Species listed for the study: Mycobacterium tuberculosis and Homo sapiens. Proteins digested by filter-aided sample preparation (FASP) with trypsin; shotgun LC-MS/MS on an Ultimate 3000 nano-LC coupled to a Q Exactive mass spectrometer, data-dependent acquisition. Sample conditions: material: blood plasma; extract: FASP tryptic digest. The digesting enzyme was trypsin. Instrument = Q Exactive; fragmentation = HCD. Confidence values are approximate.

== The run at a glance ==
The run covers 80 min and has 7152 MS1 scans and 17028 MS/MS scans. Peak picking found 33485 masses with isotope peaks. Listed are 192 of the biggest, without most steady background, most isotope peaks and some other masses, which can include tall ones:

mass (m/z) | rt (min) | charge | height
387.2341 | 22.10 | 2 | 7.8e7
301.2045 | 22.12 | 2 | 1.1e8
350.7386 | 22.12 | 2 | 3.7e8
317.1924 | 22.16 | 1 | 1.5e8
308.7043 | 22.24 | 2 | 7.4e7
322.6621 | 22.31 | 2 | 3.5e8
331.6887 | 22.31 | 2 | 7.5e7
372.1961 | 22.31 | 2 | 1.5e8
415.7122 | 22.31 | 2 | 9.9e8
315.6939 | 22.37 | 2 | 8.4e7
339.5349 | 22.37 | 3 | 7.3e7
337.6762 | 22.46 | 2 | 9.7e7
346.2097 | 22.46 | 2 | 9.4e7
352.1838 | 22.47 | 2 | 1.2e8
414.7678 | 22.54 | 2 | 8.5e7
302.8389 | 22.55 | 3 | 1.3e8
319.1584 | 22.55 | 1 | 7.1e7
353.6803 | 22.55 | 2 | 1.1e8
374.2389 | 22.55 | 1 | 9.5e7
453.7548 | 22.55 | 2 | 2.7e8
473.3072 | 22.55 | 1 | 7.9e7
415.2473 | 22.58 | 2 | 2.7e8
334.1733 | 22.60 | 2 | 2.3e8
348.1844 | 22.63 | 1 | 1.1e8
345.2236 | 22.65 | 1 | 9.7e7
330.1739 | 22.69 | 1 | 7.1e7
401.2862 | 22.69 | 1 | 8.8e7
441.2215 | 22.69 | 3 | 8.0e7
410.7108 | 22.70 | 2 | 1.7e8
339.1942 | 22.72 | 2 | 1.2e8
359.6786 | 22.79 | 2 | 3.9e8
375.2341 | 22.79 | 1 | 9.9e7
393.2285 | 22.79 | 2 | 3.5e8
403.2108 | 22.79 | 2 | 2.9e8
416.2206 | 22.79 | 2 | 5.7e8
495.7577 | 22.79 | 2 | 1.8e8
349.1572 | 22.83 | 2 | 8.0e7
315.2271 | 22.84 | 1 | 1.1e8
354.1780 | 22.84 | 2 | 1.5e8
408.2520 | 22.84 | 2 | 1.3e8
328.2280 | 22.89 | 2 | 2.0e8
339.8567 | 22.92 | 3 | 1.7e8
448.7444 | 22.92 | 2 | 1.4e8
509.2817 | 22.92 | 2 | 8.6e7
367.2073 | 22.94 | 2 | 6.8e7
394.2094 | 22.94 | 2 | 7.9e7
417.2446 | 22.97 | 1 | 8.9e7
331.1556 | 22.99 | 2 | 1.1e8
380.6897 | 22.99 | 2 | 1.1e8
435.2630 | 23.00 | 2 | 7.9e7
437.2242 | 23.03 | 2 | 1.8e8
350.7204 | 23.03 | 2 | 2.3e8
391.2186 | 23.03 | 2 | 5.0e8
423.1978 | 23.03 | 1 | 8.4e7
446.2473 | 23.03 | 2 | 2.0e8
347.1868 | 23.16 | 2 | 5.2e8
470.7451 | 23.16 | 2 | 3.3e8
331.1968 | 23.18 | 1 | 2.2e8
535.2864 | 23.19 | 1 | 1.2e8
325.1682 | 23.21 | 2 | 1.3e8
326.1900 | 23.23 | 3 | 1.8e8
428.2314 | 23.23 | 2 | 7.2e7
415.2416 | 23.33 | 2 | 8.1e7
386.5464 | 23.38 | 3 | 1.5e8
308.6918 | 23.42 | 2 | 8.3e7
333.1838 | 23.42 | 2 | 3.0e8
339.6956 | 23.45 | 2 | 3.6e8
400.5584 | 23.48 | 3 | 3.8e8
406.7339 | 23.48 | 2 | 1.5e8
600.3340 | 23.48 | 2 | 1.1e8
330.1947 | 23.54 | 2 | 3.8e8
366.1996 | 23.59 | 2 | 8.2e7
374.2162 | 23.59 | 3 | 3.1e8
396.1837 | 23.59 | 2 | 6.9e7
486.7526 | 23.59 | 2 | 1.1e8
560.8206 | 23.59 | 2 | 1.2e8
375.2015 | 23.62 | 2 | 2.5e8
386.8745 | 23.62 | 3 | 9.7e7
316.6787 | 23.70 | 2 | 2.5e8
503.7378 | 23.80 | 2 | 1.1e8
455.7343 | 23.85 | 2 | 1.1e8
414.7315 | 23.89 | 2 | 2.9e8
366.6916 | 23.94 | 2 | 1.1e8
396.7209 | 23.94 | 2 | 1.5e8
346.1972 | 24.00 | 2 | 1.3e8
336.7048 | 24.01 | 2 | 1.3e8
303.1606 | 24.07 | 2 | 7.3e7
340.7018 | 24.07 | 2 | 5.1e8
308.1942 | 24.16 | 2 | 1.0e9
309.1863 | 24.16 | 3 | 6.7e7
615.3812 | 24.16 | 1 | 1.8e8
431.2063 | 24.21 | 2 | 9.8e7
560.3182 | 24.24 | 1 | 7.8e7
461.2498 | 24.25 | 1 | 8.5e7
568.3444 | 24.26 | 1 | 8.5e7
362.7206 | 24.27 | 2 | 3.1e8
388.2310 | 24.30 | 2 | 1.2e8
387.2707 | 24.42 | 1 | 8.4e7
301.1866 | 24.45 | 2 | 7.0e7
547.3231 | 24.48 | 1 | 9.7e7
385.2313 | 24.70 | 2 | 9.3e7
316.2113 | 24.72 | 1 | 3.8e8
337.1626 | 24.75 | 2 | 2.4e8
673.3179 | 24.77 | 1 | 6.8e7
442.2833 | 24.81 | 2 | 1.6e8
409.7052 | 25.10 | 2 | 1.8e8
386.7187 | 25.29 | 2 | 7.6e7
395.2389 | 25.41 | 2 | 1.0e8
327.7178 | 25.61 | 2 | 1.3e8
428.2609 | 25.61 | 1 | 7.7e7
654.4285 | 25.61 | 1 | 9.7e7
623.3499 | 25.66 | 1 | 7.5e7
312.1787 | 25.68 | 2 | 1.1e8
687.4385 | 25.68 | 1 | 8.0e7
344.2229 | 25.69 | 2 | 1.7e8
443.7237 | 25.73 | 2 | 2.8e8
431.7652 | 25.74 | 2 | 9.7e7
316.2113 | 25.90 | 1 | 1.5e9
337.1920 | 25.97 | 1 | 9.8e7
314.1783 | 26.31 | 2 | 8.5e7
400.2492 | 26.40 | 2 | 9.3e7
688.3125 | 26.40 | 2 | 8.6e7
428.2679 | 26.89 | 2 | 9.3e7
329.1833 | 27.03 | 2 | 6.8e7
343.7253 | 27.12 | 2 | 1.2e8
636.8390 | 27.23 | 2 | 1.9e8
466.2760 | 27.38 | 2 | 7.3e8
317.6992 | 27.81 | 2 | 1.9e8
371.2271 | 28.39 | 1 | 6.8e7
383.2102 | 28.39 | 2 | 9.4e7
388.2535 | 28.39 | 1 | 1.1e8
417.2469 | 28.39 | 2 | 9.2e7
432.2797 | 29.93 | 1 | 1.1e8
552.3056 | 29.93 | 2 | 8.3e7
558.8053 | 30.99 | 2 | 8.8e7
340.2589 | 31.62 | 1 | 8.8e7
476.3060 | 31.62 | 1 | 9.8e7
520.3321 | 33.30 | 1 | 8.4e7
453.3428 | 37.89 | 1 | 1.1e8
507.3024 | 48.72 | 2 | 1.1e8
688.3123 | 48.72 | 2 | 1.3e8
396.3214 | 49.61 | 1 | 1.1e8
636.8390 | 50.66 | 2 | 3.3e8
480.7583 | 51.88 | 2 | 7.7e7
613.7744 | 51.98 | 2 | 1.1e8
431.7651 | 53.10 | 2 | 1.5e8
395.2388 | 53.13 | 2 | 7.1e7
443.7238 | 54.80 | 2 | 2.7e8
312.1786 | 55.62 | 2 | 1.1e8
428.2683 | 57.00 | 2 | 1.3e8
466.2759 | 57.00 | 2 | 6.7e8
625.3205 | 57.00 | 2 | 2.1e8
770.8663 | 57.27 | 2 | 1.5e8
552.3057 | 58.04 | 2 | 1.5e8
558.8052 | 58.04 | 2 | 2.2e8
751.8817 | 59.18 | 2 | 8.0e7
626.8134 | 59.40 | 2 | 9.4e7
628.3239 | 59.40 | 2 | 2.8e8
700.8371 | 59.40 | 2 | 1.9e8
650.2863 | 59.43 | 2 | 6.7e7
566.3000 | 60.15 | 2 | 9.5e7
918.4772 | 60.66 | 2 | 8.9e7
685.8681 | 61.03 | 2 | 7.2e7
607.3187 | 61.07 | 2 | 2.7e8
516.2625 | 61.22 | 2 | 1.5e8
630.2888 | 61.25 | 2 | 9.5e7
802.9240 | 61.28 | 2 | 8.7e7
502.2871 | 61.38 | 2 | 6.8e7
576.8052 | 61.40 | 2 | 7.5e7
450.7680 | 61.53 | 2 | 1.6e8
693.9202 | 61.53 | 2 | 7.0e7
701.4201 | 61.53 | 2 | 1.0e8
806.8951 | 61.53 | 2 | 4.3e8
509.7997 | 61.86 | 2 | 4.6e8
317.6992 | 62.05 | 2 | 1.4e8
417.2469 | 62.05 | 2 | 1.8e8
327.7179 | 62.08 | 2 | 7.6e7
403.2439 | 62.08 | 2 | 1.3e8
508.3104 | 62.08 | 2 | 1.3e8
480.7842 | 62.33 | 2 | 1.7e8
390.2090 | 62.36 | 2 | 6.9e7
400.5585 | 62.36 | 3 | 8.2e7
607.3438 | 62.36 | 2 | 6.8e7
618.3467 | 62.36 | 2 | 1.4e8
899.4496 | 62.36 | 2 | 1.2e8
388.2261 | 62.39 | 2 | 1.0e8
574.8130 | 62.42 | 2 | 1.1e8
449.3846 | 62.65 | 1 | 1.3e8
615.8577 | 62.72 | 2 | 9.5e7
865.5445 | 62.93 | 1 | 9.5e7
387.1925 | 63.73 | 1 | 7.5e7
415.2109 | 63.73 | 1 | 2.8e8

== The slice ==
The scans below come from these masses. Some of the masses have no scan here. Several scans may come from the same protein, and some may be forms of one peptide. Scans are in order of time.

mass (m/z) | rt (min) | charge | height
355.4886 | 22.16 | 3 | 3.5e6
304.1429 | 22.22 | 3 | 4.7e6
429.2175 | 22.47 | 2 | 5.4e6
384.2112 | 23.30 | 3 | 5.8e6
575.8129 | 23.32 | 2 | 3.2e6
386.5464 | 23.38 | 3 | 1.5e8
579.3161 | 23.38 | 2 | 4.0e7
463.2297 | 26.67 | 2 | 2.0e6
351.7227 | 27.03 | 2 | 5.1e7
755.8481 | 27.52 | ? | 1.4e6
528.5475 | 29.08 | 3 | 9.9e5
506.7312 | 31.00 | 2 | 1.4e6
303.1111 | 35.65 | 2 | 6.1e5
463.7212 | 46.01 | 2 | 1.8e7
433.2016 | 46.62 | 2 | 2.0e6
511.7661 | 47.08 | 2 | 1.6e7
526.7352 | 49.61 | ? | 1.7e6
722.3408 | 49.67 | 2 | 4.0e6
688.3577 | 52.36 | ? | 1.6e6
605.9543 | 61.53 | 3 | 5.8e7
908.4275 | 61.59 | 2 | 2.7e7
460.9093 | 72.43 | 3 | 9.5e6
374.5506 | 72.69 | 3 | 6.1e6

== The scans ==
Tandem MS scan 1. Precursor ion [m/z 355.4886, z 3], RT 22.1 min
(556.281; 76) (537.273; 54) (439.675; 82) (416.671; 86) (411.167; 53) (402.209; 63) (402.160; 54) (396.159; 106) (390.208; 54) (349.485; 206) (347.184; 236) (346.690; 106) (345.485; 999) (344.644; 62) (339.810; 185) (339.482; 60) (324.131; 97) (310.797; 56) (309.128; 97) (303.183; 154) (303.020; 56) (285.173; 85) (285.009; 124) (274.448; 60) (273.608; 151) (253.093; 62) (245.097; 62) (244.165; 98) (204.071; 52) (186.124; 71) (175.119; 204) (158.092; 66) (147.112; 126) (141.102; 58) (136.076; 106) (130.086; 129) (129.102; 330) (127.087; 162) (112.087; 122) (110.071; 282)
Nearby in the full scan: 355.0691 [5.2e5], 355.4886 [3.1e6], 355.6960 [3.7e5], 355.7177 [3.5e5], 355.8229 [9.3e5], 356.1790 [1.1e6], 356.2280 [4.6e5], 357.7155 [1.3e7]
Rank 1: RSYDRSSR, carrying a calcium ion in place of two protons (+37.947 Da) at an undetermined site, probability 40%; or RC[Carbamidomethyl]EDNQSR, probability 15%
Protein: Bridge-like lipid transfer protein family member 1 (BLTP1, Q2LD37), if the peptide is right
Peak identities (first sequence): imm. R-NH3 at 112.087; imm. Y at 136.076; y1-NH3 at 158.092; y1 at 175.119; precursor-H2O^3 at 349.485; b6^2 at 402.160; y6^2 at 411.167

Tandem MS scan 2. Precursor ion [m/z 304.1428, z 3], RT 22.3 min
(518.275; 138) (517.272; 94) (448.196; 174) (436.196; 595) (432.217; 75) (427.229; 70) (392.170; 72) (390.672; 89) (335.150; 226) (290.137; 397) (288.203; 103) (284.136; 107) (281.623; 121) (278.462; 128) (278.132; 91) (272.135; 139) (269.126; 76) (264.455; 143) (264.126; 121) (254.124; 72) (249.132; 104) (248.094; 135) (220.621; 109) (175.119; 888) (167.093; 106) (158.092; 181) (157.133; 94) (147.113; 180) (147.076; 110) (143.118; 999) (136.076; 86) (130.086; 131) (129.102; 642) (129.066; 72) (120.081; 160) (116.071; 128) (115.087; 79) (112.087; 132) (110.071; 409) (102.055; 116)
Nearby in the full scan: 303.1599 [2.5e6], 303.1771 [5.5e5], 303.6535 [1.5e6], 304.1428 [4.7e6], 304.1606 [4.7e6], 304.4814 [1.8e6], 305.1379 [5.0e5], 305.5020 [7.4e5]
Rank 1: unknown

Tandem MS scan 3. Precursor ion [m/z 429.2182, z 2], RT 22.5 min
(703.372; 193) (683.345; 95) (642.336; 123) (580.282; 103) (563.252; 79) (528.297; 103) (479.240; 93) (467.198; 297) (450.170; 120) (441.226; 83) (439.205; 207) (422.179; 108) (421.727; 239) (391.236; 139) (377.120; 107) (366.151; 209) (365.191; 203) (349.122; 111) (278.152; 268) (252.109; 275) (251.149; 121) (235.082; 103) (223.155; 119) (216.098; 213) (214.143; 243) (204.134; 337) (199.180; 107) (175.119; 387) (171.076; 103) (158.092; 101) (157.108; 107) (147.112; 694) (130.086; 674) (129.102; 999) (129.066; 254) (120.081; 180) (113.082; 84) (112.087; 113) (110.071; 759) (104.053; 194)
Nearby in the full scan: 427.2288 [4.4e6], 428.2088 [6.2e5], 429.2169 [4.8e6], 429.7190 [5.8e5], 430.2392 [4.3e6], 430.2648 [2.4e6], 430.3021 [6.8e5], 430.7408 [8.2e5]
Rank 1: TNNHIMK, probability 99%
Protein: Heparin cofactor 2 (SERPIND1, P05546)
Peak identities: imm. M at 104.053; imm. H at 110.071; y1-H2O at 129.102; y1-NH3 at 130.086; y1 at 147.112; b2 at 216.098; int. HI-CO at 223.155; int. HI at 251.149; int. NH at 252.109; y2 at 278.152; int. NHI at 365.191; int. NNH at 366.151; y3 at 391.236; a4 at 439.205; b4-NH3 at 450.170; b4 at 467.198; y4 at 528.297; b5-NH3 at 563.252; b5 at 580.282; y5 at 642.336

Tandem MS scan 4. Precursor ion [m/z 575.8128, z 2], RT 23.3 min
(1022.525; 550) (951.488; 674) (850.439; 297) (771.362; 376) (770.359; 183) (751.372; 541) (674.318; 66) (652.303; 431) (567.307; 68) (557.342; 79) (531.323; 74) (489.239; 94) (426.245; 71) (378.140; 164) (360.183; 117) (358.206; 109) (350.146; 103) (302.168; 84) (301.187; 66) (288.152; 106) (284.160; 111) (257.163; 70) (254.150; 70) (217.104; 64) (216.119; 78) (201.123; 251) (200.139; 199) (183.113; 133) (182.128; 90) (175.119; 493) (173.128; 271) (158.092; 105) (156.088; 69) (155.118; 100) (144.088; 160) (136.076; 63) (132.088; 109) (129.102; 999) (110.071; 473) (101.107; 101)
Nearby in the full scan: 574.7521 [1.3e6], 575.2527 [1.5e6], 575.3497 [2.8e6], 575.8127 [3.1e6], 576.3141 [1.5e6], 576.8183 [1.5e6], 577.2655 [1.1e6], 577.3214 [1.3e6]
Rank 1: KATVVYQGER, probability 99%
Protein: Beta-2-glycoprotein 1 (APOH, P02749)
Peak identities: a1 at 101.107; imm. Y at 136.076; y1-NH3 at 158.092; int. TV-CO at 173.128; y1 at 175.119; b2-H2O at 182.128; b2-NH3 at 183.113; b2 at 200.139; int. TV at 201.123; b3-NH3 at 284.160; b3 at 301.187; y4 at 489.239; y5 at 652.303; y6 at 751.372; y7 at 850.439; y8 at 951.488; y9 at 1022.525

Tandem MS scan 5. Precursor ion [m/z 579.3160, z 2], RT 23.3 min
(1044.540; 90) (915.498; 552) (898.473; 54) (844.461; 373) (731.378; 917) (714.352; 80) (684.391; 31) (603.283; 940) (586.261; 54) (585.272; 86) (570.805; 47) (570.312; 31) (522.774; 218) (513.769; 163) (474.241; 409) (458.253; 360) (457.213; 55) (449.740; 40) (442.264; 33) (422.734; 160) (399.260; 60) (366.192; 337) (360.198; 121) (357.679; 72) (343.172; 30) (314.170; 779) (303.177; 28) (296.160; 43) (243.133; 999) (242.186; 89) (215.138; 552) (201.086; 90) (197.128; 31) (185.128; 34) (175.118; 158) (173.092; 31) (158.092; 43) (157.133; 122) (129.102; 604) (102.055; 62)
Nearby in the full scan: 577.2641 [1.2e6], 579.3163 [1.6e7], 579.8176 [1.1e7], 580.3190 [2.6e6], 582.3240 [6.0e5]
Rank 1: LEALKENGGAR, probability 99%
Protein: Apolipoprotein A-I (APOA1, P02647)
Peak identities: imm. E at 102.055; int. AL-CO at 157.133; y1-NH3 at 158.092; int. EA-CO at 173.092; y1 at 175.118; int. AL at 185.128; int. EA at 201.086; a2 at 215.138; int. LK at 242.186; b2 at 243.133; b3-H2O at 296.160; y3 at 303.177; b3 at 314.170; y4-NH3 at 343.172; y7-NH3^2 at 357.679; y4 at 360.198; y7^2 at 366.192; y8^2 at 422.734; int. EALK at 442.264; y9-NH3^2 at 449.740; y5-NH3 at 457.213; y9^2 at 458.253; y5 at 474.241; y10-H2O^2 at 513.769; y10^2 at 522.774; precursor-H2O^2 at 570.312; precursor-NH3^2 at 570.805; y6-H2O at 585.272; y6-NH3 at 586.261; y6 at 603.283; b6 at 684.391; y7-NH3 at 714.352; y7 at 731.378; y8 at 844.461; y9-NH3 at 898.473; y9 at 915.498; y10 at 1044.540

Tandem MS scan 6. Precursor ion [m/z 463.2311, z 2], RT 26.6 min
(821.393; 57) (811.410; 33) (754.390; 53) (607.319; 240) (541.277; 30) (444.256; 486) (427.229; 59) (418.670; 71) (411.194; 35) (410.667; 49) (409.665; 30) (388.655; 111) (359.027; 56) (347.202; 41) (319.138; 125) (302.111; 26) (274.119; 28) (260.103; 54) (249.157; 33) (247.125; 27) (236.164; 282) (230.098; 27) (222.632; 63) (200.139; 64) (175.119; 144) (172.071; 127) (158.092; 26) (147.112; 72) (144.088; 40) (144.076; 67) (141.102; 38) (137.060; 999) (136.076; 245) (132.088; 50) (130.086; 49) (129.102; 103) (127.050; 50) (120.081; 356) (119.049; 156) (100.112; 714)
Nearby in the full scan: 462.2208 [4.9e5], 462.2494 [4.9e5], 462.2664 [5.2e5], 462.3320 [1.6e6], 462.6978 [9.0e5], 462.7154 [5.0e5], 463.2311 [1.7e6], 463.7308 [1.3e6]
Rank 1: NGFYPATR, probability 99%
Protein: Complement factor H (CFH, P08603)
Peak identities: imm. F at 120.081; imm. Y at 136.076; a2 at 144.076; y1-NH3 at 158.092; b2 at 172.071; y1 at 175.119; y4^2 at 222.632; b3-NH3 at 302.111; b3 at 319.138; y3 at 347.202; y4-NH3 at 427.229; y4 at 444.256; y5 at 607.319; y6 at 754.390; y7 at 811.410

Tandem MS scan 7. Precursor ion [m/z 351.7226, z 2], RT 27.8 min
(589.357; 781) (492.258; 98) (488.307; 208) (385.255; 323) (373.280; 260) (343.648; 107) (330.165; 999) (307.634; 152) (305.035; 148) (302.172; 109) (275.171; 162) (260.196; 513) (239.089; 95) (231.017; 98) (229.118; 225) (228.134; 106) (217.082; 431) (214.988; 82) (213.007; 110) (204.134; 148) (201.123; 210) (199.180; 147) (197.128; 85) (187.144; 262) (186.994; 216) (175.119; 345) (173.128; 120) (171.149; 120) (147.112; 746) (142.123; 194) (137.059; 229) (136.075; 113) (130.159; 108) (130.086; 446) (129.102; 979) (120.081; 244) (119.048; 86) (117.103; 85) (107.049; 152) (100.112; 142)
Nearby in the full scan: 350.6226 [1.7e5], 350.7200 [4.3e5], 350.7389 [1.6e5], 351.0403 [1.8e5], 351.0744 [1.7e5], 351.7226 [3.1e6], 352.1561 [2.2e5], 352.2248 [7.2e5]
Rank 1: LSLLSGL, probability 45%; or LSILSGL, probability 45%
Protein: Phospholipid-transporting ATPase ABCA7 (ABCA7, Q8IZY2) (or a close relative)
Peak identities (first sequence): a2 at 173.128; b2 at 201.123; y6 at 589.357

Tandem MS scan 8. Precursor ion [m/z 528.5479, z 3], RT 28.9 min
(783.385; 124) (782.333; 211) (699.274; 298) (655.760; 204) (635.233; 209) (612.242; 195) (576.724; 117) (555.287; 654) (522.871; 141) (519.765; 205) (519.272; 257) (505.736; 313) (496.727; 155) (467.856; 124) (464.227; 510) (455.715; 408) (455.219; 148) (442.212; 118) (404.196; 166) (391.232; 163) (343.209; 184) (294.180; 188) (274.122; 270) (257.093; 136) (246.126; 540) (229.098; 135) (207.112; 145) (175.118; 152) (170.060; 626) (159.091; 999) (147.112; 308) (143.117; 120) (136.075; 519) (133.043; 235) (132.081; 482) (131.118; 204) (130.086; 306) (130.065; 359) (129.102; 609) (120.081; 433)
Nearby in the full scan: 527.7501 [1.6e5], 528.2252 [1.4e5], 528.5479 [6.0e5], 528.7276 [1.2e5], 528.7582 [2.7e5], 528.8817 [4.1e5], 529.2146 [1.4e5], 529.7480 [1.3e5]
Rank 1: WSSPPQC[Carbamidomethyl]EGLPC[Carbamidomethyl]K with a calcium ion in place of two protons (+37.947 Da) (unlocalised), probability 40%
Protein: Complement factor H (CFH, P08603), if the peptide is right
Peak identities: y1-H2O at 129.102; y1-NH3 at 130.086; imm. C(cam) at 133.043; y1 at 147.112; imm. W at 159.091; a2 at 246.126; b2 at 274.122; y3 at 404.196; precursor-NH3^3 at 522.871; y10^2 at 612.242; y11^2 at 655.760; y12^2 at 699.274

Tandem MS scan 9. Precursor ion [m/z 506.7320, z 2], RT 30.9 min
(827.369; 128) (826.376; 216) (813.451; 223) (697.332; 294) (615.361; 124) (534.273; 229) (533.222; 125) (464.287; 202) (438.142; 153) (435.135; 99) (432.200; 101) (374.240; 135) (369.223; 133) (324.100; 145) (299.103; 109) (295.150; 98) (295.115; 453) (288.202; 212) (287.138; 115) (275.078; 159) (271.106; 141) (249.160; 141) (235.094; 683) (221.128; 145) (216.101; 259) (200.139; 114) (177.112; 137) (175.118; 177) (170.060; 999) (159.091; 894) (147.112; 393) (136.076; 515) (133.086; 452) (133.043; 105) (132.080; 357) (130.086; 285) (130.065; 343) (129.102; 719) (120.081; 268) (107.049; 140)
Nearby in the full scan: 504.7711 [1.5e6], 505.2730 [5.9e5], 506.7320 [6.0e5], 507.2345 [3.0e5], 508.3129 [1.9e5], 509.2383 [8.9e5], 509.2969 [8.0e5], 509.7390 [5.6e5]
Rank 1: WEYC[Carbamidomethyl]NLK, probability 99%
Protein: Plasminogen (PLG, P00747)
Peak identities: y1-H2O at 129.102; y1-NH3 at 130.086; imm. C(cam) at 133.043; imm. Y at 136.076; y1 at 147.112; imm. W at 159.091; y3 at 374.240; int. YC[Carbamidomethyl]N at 438.142; y4 at 534.273; y5 at 697.332; y6 at 826.376

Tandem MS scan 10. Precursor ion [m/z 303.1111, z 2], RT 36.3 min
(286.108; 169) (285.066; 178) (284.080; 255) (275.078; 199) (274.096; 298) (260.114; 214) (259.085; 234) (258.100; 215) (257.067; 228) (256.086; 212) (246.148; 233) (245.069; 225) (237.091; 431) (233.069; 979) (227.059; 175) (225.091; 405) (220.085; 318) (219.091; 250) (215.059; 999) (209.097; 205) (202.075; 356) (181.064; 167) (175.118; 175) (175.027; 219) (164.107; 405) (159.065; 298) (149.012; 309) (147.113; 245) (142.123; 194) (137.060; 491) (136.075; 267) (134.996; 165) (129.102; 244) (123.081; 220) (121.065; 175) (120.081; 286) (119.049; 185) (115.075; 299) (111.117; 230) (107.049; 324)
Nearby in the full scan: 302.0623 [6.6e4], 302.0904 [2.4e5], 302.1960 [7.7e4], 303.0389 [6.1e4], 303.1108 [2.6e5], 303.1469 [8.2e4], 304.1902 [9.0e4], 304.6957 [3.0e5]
Rank 1: none found

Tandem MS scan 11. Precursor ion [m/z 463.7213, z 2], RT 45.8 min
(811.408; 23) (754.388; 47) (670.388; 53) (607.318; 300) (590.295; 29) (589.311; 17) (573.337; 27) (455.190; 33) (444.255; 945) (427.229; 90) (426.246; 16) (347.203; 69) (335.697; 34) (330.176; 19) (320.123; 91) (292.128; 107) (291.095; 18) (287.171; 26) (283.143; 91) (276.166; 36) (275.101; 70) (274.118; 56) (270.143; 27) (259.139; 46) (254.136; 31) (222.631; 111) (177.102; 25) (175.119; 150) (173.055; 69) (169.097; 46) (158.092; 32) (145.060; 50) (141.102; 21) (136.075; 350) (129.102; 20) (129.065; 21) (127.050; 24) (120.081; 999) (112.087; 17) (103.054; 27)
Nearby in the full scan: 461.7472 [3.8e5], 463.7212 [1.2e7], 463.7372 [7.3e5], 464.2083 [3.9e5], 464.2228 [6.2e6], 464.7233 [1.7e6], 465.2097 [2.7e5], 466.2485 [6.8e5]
Against scan 6, this peptide measures about 0.98 Da heavier. The peaks in common include scan 6's y1, y3, y4, y4^2, y5, y6 and y7. Shifted by that mass: scan 6's b2 to 173.055, b3 to 320.123.
Rank 1: N[Deamidated]GFYPATR, probability 99%
Protein: Complement factor H (CFH, P08603)
Peak identities: imm. R-NH3 at 112.087; imm. F at 120.081; imm. Y at 136.075; int. PA-CO at 141.102; a2 at 145.060; y1-NH3 at 158.092; int. PA at 169.097; b2 at 173.055; y1 at 175.119; y4^2 at 222.631; y2-NH3 at 259.139; int. PAT at 270.143; y2 at 276.166; a3 at 292.128; b3 at 320.123; y3-NH3 at 330.176; y3 at 347.203; y4-H2O at 426.246; y4-NH3 at 427.229; y4 at 444.255; y5-H2O at 589.311; y5-NH3 at 590.295; y5 at 607.318; y6 at 754.388; y7 at 811.408

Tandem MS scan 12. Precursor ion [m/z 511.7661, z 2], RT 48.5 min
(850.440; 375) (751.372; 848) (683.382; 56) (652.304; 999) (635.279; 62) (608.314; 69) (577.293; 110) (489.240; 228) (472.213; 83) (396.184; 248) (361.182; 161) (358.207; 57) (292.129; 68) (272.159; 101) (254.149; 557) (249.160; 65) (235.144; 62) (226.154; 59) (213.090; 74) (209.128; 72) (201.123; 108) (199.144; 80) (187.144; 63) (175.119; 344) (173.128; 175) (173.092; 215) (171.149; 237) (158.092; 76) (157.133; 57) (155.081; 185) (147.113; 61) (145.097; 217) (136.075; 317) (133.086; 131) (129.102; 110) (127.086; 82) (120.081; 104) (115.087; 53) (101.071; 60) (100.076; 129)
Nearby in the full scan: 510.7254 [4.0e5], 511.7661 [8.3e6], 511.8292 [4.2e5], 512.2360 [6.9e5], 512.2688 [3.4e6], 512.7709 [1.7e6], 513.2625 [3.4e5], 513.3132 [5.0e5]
Relative to scan 4, the neutral mass is about 128.09 Da lighter. Recurring here: that scan's y1, y4, y5, y6 and y7. Moved by the same mass: that scan's b3 to 173.092 (b2 here).
Rank 1: ATVVYQGER, probability 99%
Protein: Beta-2-glycoprotein 1 (APOH, P02749)
Peak identities: imm. Q at 101.071; imm. Y at 136.075; a2 at 145.097; b2-H2O at 155.081; y1-NH3 at 158.092; int. VV-CO at 171.149; b2 at 173.092; int. TV-CO at 173.128; y1 at 175.119; int. VV at 199.144; int. TV at 201.123; b3-H2O at 254.149; b3 at 272.159; int. YQ at 292.129; y3 at 361.182; y4-NH3 at 472.213; y4 at 489.240; y5-NH3 at 635.279; y5 at 652.304; y6 at 751.372; y7 at 850.440

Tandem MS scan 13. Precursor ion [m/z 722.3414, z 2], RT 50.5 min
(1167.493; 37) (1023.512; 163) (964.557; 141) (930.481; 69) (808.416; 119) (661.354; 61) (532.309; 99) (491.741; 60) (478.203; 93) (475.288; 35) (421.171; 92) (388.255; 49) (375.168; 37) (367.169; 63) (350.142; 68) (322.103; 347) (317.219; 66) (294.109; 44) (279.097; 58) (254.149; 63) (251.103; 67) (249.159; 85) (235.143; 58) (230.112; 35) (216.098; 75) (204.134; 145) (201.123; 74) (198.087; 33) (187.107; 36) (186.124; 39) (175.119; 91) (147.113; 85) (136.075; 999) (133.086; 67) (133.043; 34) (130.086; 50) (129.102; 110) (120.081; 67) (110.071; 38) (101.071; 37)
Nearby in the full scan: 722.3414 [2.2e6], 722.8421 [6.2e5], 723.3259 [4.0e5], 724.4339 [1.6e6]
Rank 1: [Carbamyl]-DYVSQFEGSALGK, probability 85%
Protein: Apolipoprotein A-I (APOA1, P02647)
Peak identities: imm. Q at 101.071; imm. F at 120.081; y1-H2O at 129.102; y1-NH3 at 130.086; imm. Y at 136.075; y1 at 147.113; y2-H2O at 186.124; y2-NH3 at 187.107; int. SQ-H2O at 198.087; y2 at 204.134; int. SQ at 216.098; a2 at 294.109; y3 at 317.219; b2 at 322.103; y4 at 388.255; b3 at 421.171; y5 at 475.288; y6 at 532.309; y7 at 661.354; y8 at 808.416; y10 at 1023.512

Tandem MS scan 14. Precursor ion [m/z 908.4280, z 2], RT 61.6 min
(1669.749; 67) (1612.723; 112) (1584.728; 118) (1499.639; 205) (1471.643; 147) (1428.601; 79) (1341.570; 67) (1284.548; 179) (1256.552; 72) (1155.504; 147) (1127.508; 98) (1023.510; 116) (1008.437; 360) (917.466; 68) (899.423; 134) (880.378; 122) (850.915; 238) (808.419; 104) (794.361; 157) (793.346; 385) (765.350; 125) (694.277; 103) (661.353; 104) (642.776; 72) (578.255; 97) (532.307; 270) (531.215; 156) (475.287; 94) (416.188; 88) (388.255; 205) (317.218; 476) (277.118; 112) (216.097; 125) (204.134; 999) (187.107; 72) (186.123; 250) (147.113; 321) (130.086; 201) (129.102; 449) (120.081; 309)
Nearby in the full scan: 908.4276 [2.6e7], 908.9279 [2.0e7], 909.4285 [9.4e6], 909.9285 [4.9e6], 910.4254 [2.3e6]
Relative to scan 13, the neutral mass is about 372.17 Da heavier. Shared peaks include that scan's y2, y3, y4, y5, y6, y7, y8 and y10. Moved by the same mass: that scan's b2 to 694.277 (b6 here), b3 to 793.346 (b7 here).
Rank 1: DSGRDYVSQFEGSALGK, probability 99%
Protein: Apolipoprotein A-I (APOA1, P02647)
Peak identities: imm. F at 120.081; y1-H2O at 129.102; y1-NH3 at 130.086; y1 at 147.113; y2-H2O at 186.123; y2-NH3 at 187.107; y2 at 204.134; int. SQ at 216.097; int. FE at 277.118; y3 at 317.218; y4 at 388.255; b4 at 416.188; y5 at 475.287; b5 at 531.215; y6 at 532.307; b10^2 at 578.255; b11^2 at 642.776; y7 at 661.353; b6 at 694.277; a7 at 765.350; b7 at 793.346; y8 at 808.419; y16^2 at 850.915; b8 at 880.378; precursor-H2O^2 at 899.423; b9 at 1008.437; y10 at 1023.510; a10 at 1127.508; b10 at 1155.504; a11 at 1256.552; b11 at 1284.548; b12 at 1341.570; b13 at 1428.601; a14 at 1471.643; b14 at 1499.639; a15 at 1584.728; b15 at 1612.723; b16 at 1669.749

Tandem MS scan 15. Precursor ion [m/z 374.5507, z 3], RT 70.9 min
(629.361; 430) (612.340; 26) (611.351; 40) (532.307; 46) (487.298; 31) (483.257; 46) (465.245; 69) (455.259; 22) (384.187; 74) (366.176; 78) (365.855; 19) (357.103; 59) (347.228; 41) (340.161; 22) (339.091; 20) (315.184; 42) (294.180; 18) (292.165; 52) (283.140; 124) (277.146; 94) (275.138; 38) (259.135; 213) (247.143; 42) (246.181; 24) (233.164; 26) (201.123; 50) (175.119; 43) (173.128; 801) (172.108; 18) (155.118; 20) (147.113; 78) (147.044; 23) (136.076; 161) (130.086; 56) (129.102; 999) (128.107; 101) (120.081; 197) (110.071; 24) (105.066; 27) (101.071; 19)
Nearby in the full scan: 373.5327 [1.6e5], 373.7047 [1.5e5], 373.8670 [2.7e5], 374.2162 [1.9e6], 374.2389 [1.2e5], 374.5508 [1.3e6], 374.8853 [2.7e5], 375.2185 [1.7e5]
Rank 1: SIYKPGQTVK at M+1, probability 90%
Protein: Alpha-2-macroglobulin (A2M, P01023)
Peak identities: imm. Q at 101.071; y1-H2O at 129.102; y1-NH3 at 130.086; imm. Y at 136.076; y1 at 147.113; a2 at 173.128; b2 at 201.123; y2 at 246.181; int. PGQ at 283.140; int. YK at 292.165; y6^2 at 315.184; y3 at 347.228; int. PGQT at 384.187; int. PGQTV at 483.257; y5 at 532.307; y6-H2O at 611.351; y6-NH3 at 612.340; y6 at 629.361

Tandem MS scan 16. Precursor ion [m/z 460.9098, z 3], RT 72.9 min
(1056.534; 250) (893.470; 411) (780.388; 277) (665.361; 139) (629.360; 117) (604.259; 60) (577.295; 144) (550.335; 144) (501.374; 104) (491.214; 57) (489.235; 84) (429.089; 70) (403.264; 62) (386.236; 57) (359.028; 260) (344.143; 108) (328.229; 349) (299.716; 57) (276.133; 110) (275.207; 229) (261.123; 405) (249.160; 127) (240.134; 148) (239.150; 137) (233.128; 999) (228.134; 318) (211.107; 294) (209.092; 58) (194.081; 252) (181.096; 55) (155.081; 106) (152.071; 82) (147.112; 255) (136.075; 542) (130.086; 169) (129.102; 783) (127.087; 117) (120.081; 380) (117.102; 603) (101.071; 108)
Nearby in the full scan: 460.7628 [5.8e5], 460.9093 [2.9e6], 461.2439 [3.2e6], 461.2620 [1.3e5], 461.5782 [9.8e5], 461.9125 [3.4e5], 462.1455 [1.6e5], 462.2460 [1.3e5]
Rank 1: VQPYLDDFQKK, probability 99%
Protein: Apolipoprotein A-I (APOA1, P02647)
Peak identities: imm. Q at 101.071; imm. F at 120.081; y1-H2O at 129.102; y1-NH3 at 130.086; imm. Y at 136.075; y1 at 147.112; b2-NH3 at 211.107; b2 at 228.134; int. PY-CO at 233.128; int. PY at 261.123; y2 at 275.207; int. FQ at 276.133; int. LDD at 344.143; y3-NH3 at 386.236; y3 at 403.264; int. PYLD at 489.235; int. LDDF at 491.214; y4 at 550.335; y9^2 at 577.295; int. PYLDD at 604.259; y5 at 665.361; y6 at 780.388; y7 at 893.470; y8 at 1056.534

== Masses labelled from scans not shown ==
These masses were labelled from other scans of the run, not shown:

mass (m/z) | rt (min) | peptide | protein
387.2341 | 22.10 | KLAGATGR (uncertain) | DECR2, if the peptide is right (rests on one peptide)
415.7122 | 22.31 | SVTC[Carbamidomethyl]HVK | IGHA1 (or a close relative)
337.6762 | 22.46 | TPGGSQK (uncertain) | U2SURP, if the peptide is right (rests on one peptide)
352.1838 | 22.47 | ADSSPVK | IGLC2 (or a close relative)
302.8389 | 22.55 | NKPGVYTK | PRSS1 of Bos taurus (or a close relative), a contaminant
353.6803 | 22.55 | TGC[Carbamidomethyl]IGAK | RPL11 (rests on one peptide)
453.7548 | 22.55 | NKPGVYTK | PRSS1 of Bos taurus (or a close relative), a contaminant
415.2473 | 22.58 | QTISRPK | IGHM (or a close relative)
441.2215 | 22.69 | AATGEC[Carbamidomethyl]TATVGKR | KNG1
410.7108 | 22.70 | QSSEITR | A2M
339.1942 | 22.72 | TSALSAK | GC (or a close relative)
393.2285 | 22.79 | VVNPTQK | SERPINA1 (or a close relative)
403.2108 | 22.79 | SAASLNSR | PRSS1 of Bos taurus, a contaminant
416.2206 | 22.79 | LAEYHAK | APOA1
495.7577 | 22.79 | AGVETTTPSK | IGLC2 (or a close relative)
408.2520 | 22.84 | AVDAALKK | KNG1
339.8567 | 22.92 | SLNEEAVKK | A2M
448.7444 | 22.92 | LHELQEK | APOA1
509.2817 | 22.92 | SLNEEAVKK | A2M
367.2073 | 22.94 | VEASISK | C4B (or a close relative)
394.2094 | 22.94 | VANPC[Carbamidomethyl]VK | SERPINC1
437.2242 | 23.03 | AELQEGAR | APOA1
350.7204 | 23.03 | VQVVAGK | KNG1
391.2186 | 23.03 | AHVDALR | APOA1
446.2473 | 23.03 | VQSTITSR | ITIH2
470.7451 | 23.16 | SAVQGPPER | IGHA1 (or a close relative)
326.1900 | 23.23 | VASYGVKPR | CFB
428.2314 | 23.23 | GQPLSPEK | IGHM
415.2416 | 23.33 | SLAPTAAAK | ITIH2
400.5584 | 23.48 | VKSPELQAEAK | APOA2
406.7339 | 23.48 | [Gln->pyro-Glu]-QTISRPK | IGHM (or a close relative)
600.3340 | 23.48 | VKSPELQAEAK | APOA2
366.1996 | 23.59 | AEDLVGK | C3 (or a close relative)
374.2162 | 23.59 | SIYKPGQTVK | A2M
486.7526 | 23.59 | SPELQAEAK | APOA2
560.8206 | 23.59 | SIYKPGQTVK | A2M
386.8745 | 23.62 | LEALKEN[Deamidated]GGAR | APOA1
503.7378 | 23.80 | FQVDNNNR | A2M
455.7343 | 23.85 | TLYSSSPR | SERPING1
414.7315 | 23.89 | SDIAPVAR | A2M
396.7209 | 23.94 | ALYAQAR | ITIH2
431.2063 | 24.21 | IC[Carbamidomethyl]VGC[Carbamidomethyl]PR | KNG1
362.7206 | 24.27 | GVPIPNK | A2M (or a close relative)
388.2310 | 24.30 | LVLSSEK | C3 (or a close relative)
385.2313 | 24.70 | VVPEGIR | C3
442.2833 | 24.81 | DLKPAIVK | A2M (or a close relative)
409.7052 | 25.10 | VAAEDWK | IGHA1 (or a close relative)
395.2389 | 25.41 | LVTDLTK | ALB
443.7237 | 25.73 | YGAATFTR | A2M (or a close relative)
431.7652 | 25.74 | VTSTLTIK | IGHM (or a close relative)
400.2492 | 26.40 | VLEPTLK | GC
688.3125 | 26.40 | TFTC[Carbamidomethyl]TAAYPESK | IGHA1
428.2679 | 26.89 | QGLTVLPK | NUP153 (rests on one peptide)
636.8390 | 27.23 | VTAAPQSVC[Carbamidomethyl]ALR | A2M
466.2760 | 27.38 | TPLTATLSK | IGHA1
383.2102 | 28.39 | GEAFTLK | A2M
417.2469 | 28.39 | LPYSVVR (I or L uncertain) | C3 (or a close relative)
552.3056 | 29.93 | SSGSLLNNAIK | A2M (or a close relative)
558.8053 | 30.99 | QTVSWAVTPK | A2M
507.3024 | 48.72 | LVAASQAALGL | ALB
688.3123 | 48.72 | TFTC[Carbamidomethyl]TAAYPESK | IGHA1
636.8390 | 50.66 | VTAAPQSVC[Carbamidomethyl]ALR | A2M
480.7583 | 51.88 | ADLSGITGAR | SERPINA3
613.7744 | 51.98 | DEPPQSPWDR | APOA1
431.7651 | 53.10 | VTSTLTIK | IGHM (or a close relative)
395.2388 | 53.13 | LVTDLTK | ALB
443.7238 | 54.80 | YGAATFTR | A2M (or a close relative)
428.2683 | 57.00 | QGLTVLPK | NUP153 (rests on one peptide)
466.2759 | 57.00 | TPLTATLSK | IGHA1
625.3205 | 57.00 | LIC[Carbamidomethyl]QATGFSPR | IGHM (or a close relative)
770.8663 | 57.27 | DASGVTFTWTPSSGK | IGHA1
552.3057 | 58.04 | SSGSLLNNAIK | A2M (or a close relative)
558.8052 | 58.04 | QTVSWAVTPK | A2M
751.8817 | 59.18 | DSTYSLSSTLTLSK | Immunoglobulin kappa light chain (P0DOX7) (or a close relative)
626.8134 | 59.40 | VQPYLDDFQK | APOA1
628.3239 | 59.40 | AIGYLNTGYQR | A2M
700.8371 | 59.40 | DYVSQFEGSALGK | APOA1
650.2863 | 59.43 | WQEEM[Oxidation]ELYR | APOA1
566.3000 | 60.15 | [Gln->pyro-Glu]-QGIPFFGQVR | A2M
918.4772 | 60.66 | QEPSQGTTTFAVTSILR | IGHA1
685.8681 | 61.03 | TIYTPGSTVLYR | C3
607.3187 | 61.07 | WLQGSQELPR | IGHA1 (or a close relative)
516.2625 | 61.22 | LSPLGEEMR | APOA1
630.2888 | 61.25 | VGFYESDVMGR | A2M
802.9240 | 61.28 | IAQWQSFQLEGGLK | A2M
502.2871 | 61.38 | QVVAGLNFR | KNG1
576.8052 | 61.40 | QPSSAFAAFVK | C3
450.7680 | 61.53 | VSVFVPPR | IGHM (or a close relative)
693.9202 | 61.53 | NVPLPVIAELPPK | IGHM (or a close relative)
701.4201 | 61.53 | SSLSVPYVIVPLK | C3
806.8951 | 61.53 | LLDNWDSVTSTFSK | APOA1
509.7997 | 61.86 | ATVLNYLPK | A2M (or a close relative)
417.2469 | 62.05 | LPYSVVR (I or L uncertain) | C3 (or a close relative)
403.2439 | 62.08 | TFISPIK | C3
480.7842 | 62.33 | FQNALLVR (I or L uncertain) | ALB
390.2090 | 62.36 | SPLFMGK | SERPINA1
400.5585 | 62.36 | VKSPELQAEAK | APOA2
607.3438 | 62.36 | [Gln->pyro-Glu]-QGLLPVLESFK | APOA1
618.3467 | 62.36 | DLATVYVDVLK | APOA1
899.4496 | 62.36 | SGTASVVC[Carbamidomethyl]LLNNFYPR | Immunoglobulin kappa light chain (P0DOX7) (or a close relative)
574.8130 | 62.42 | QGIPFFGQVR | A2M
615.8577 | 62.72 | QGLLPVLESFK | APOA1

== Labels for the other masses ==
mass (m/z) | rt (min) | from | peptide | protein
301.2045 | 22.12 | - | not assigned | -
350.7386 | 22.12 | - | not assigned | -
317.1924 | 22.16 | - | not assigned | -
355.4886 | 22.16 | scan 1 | RSYDRSSR + a calcium ion in place of two protons (+37.947 Da) (site open) (only a guess) | BLTP1, if the peptide is right
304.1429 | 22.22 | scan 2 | not assigned | -
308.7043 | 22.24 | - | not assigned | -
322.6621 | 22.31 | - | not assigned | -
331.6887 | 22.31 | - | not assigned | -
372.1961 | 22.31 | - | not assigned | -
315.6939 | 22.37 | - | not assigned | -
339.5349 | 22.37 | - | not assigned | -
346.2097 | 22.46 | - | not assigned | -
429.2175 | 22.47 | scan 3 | TNNHIMK | SERPIND1
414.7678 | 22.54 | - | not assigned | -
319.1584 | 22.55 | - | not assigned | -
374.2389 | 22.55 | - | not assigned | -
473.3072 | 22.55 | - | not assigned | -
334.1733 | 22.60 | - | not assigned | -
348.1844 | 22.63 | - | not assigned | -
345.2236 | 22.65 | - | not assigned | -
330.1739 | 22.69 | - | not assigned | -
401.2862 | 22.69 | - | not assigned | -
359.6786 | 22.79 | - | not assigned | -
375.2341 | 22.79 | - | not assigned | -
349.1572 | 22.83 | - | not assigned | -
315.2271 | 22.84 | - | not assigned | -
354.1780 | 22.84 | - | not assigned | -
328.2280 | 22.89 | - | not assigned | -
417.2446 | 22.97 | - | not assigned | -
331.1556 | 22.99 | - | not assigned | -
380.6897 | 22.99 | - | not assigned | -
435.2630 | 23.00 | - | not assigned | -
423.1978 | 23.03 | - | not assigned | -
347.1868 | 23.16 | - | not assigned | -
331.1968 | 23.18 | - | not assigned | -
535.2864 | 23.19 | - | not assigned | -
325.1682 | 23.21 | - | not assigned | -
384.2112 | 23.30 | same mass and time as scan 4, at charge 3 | KATVVYQGER | APOH
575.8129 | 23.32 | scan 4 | KATVVYQGER | APOH
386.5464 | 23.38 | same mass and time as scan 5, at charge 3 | LEALKENGGAR | APOA1
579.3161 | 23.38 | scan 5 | LEALKENGGAR | APOA1
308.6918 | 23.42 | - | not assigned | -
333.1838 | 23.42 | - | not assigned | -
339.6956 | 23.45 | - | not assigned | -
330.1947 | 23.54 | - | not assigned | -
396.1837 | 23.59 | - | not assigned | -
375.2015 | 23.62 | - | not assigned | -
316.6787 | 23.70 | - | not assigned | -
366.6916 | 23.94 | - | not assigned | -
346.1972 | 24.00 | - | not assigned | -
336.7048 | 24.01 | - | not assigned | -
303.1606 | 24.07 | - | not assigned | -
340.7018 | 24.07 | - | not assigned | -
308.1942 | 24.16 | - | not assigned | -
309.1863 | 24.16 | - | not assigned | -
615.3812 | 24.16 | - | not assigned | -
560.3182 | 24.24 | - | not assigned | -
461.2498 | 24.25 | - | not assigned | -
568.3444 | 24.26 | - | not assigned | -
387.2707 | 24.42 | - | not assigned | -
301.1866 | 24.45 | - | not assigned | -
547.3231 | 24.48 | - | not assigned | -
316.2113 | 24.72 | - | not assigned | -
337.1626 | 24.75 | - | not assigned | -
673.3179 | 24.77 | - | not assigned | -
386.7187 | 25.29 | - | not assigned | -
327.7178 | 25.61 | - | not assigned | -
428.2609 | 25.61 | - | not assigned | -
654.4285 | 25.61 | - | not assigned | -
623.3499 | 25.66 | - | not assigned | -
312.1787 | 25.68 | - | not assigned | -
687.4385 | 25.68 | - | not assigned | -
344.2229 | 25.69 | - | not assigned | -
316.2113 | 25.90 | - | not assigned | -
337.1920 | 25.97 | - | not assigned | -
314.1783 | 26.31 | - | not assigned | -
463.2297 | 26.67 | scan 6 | NGFYPATR | CFH
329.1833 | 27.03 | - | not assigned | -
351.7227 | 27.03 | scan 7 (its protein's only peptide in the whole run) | LSLLSGL (I or L uncertain) | ABCA7 (or a close relative) (rests on one peptide)
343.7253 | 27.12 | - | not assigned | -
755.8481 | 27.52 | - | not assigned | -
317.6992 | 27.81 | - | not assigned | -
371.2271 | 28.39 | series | likely an ethoxylated polymer, one of a series 44.026 Da apart in neutral mass | -
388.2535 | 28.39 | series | likely an ethoxylated polymer, one of a series 44.026 Da apart in neutral mass | -
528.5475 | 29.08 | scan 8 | WSSPPQC[Carbamidomethyl]EGLPC[Carbamidomethyl]K with a calcium ion in place of two protons (+37.947 Da); the site is not settled (only a guess) | CFH, if the peptide is right
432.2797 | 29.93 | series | likely an ethoxylated polymer, one of a series 44.026 Da apart in neutral mass | -
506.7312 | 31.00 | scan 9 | WEYC[Carbamidomethyl]NLK | PLG
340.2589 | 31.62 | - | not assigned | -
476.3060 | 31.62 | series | likely an ethoxylated polymer, one of a series 44.026 Da apart in neutral mass | -
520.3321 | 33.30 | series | likely an ethoxylated polymer, one of a series 44.026 Da apart in neutral mass | -
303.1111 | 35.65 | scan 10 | not assigned | -
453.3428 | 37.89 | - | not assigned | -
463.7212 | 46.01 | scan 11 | N[Deamidated]GFYPATR | CFH
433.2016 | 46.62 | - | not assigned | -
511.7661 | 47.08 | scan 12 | ATVVYQGER | APOH
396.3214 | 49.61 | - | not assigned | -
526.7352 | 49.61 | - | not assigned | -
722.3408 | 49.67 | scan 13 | [Carbamyl]-DYVSQFEGSALGK | APOA1
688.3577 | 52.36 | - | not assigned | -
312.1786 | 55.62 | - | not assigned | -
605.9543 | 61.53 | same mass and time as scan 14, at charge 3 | DSGRDYVSQFEGSALGK | APOA1
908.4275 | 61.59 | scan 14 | DSGRDYVSQFEGSALGK | APOA1
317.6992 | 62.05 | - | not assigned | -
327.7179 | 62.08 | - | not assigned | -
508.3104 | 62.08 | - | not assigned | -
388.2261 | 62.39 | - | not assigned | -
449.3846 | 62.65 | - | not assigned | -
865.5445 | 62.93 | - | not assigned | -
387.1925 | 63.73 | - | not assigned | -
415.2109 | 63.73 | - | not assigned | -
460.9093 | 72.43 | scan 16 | VQPYLDDFQKK | APOA1
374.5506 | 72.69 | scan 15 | SIYKPGQTVK at M+1 | A2M

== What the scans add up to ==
- Scans 4 and 12: 2 peptides of Beta-2-glycoprotein 1 (APOH, P02749). These scans cover residues 270-279 of its 345 residues.
- Scans 5, 13, 14 and 16: 4 peptides of Apolipoprotein A-I (APOA1, P02647). These scans cover residues 48-64, 121-131 and 202-212 of its 267 residues.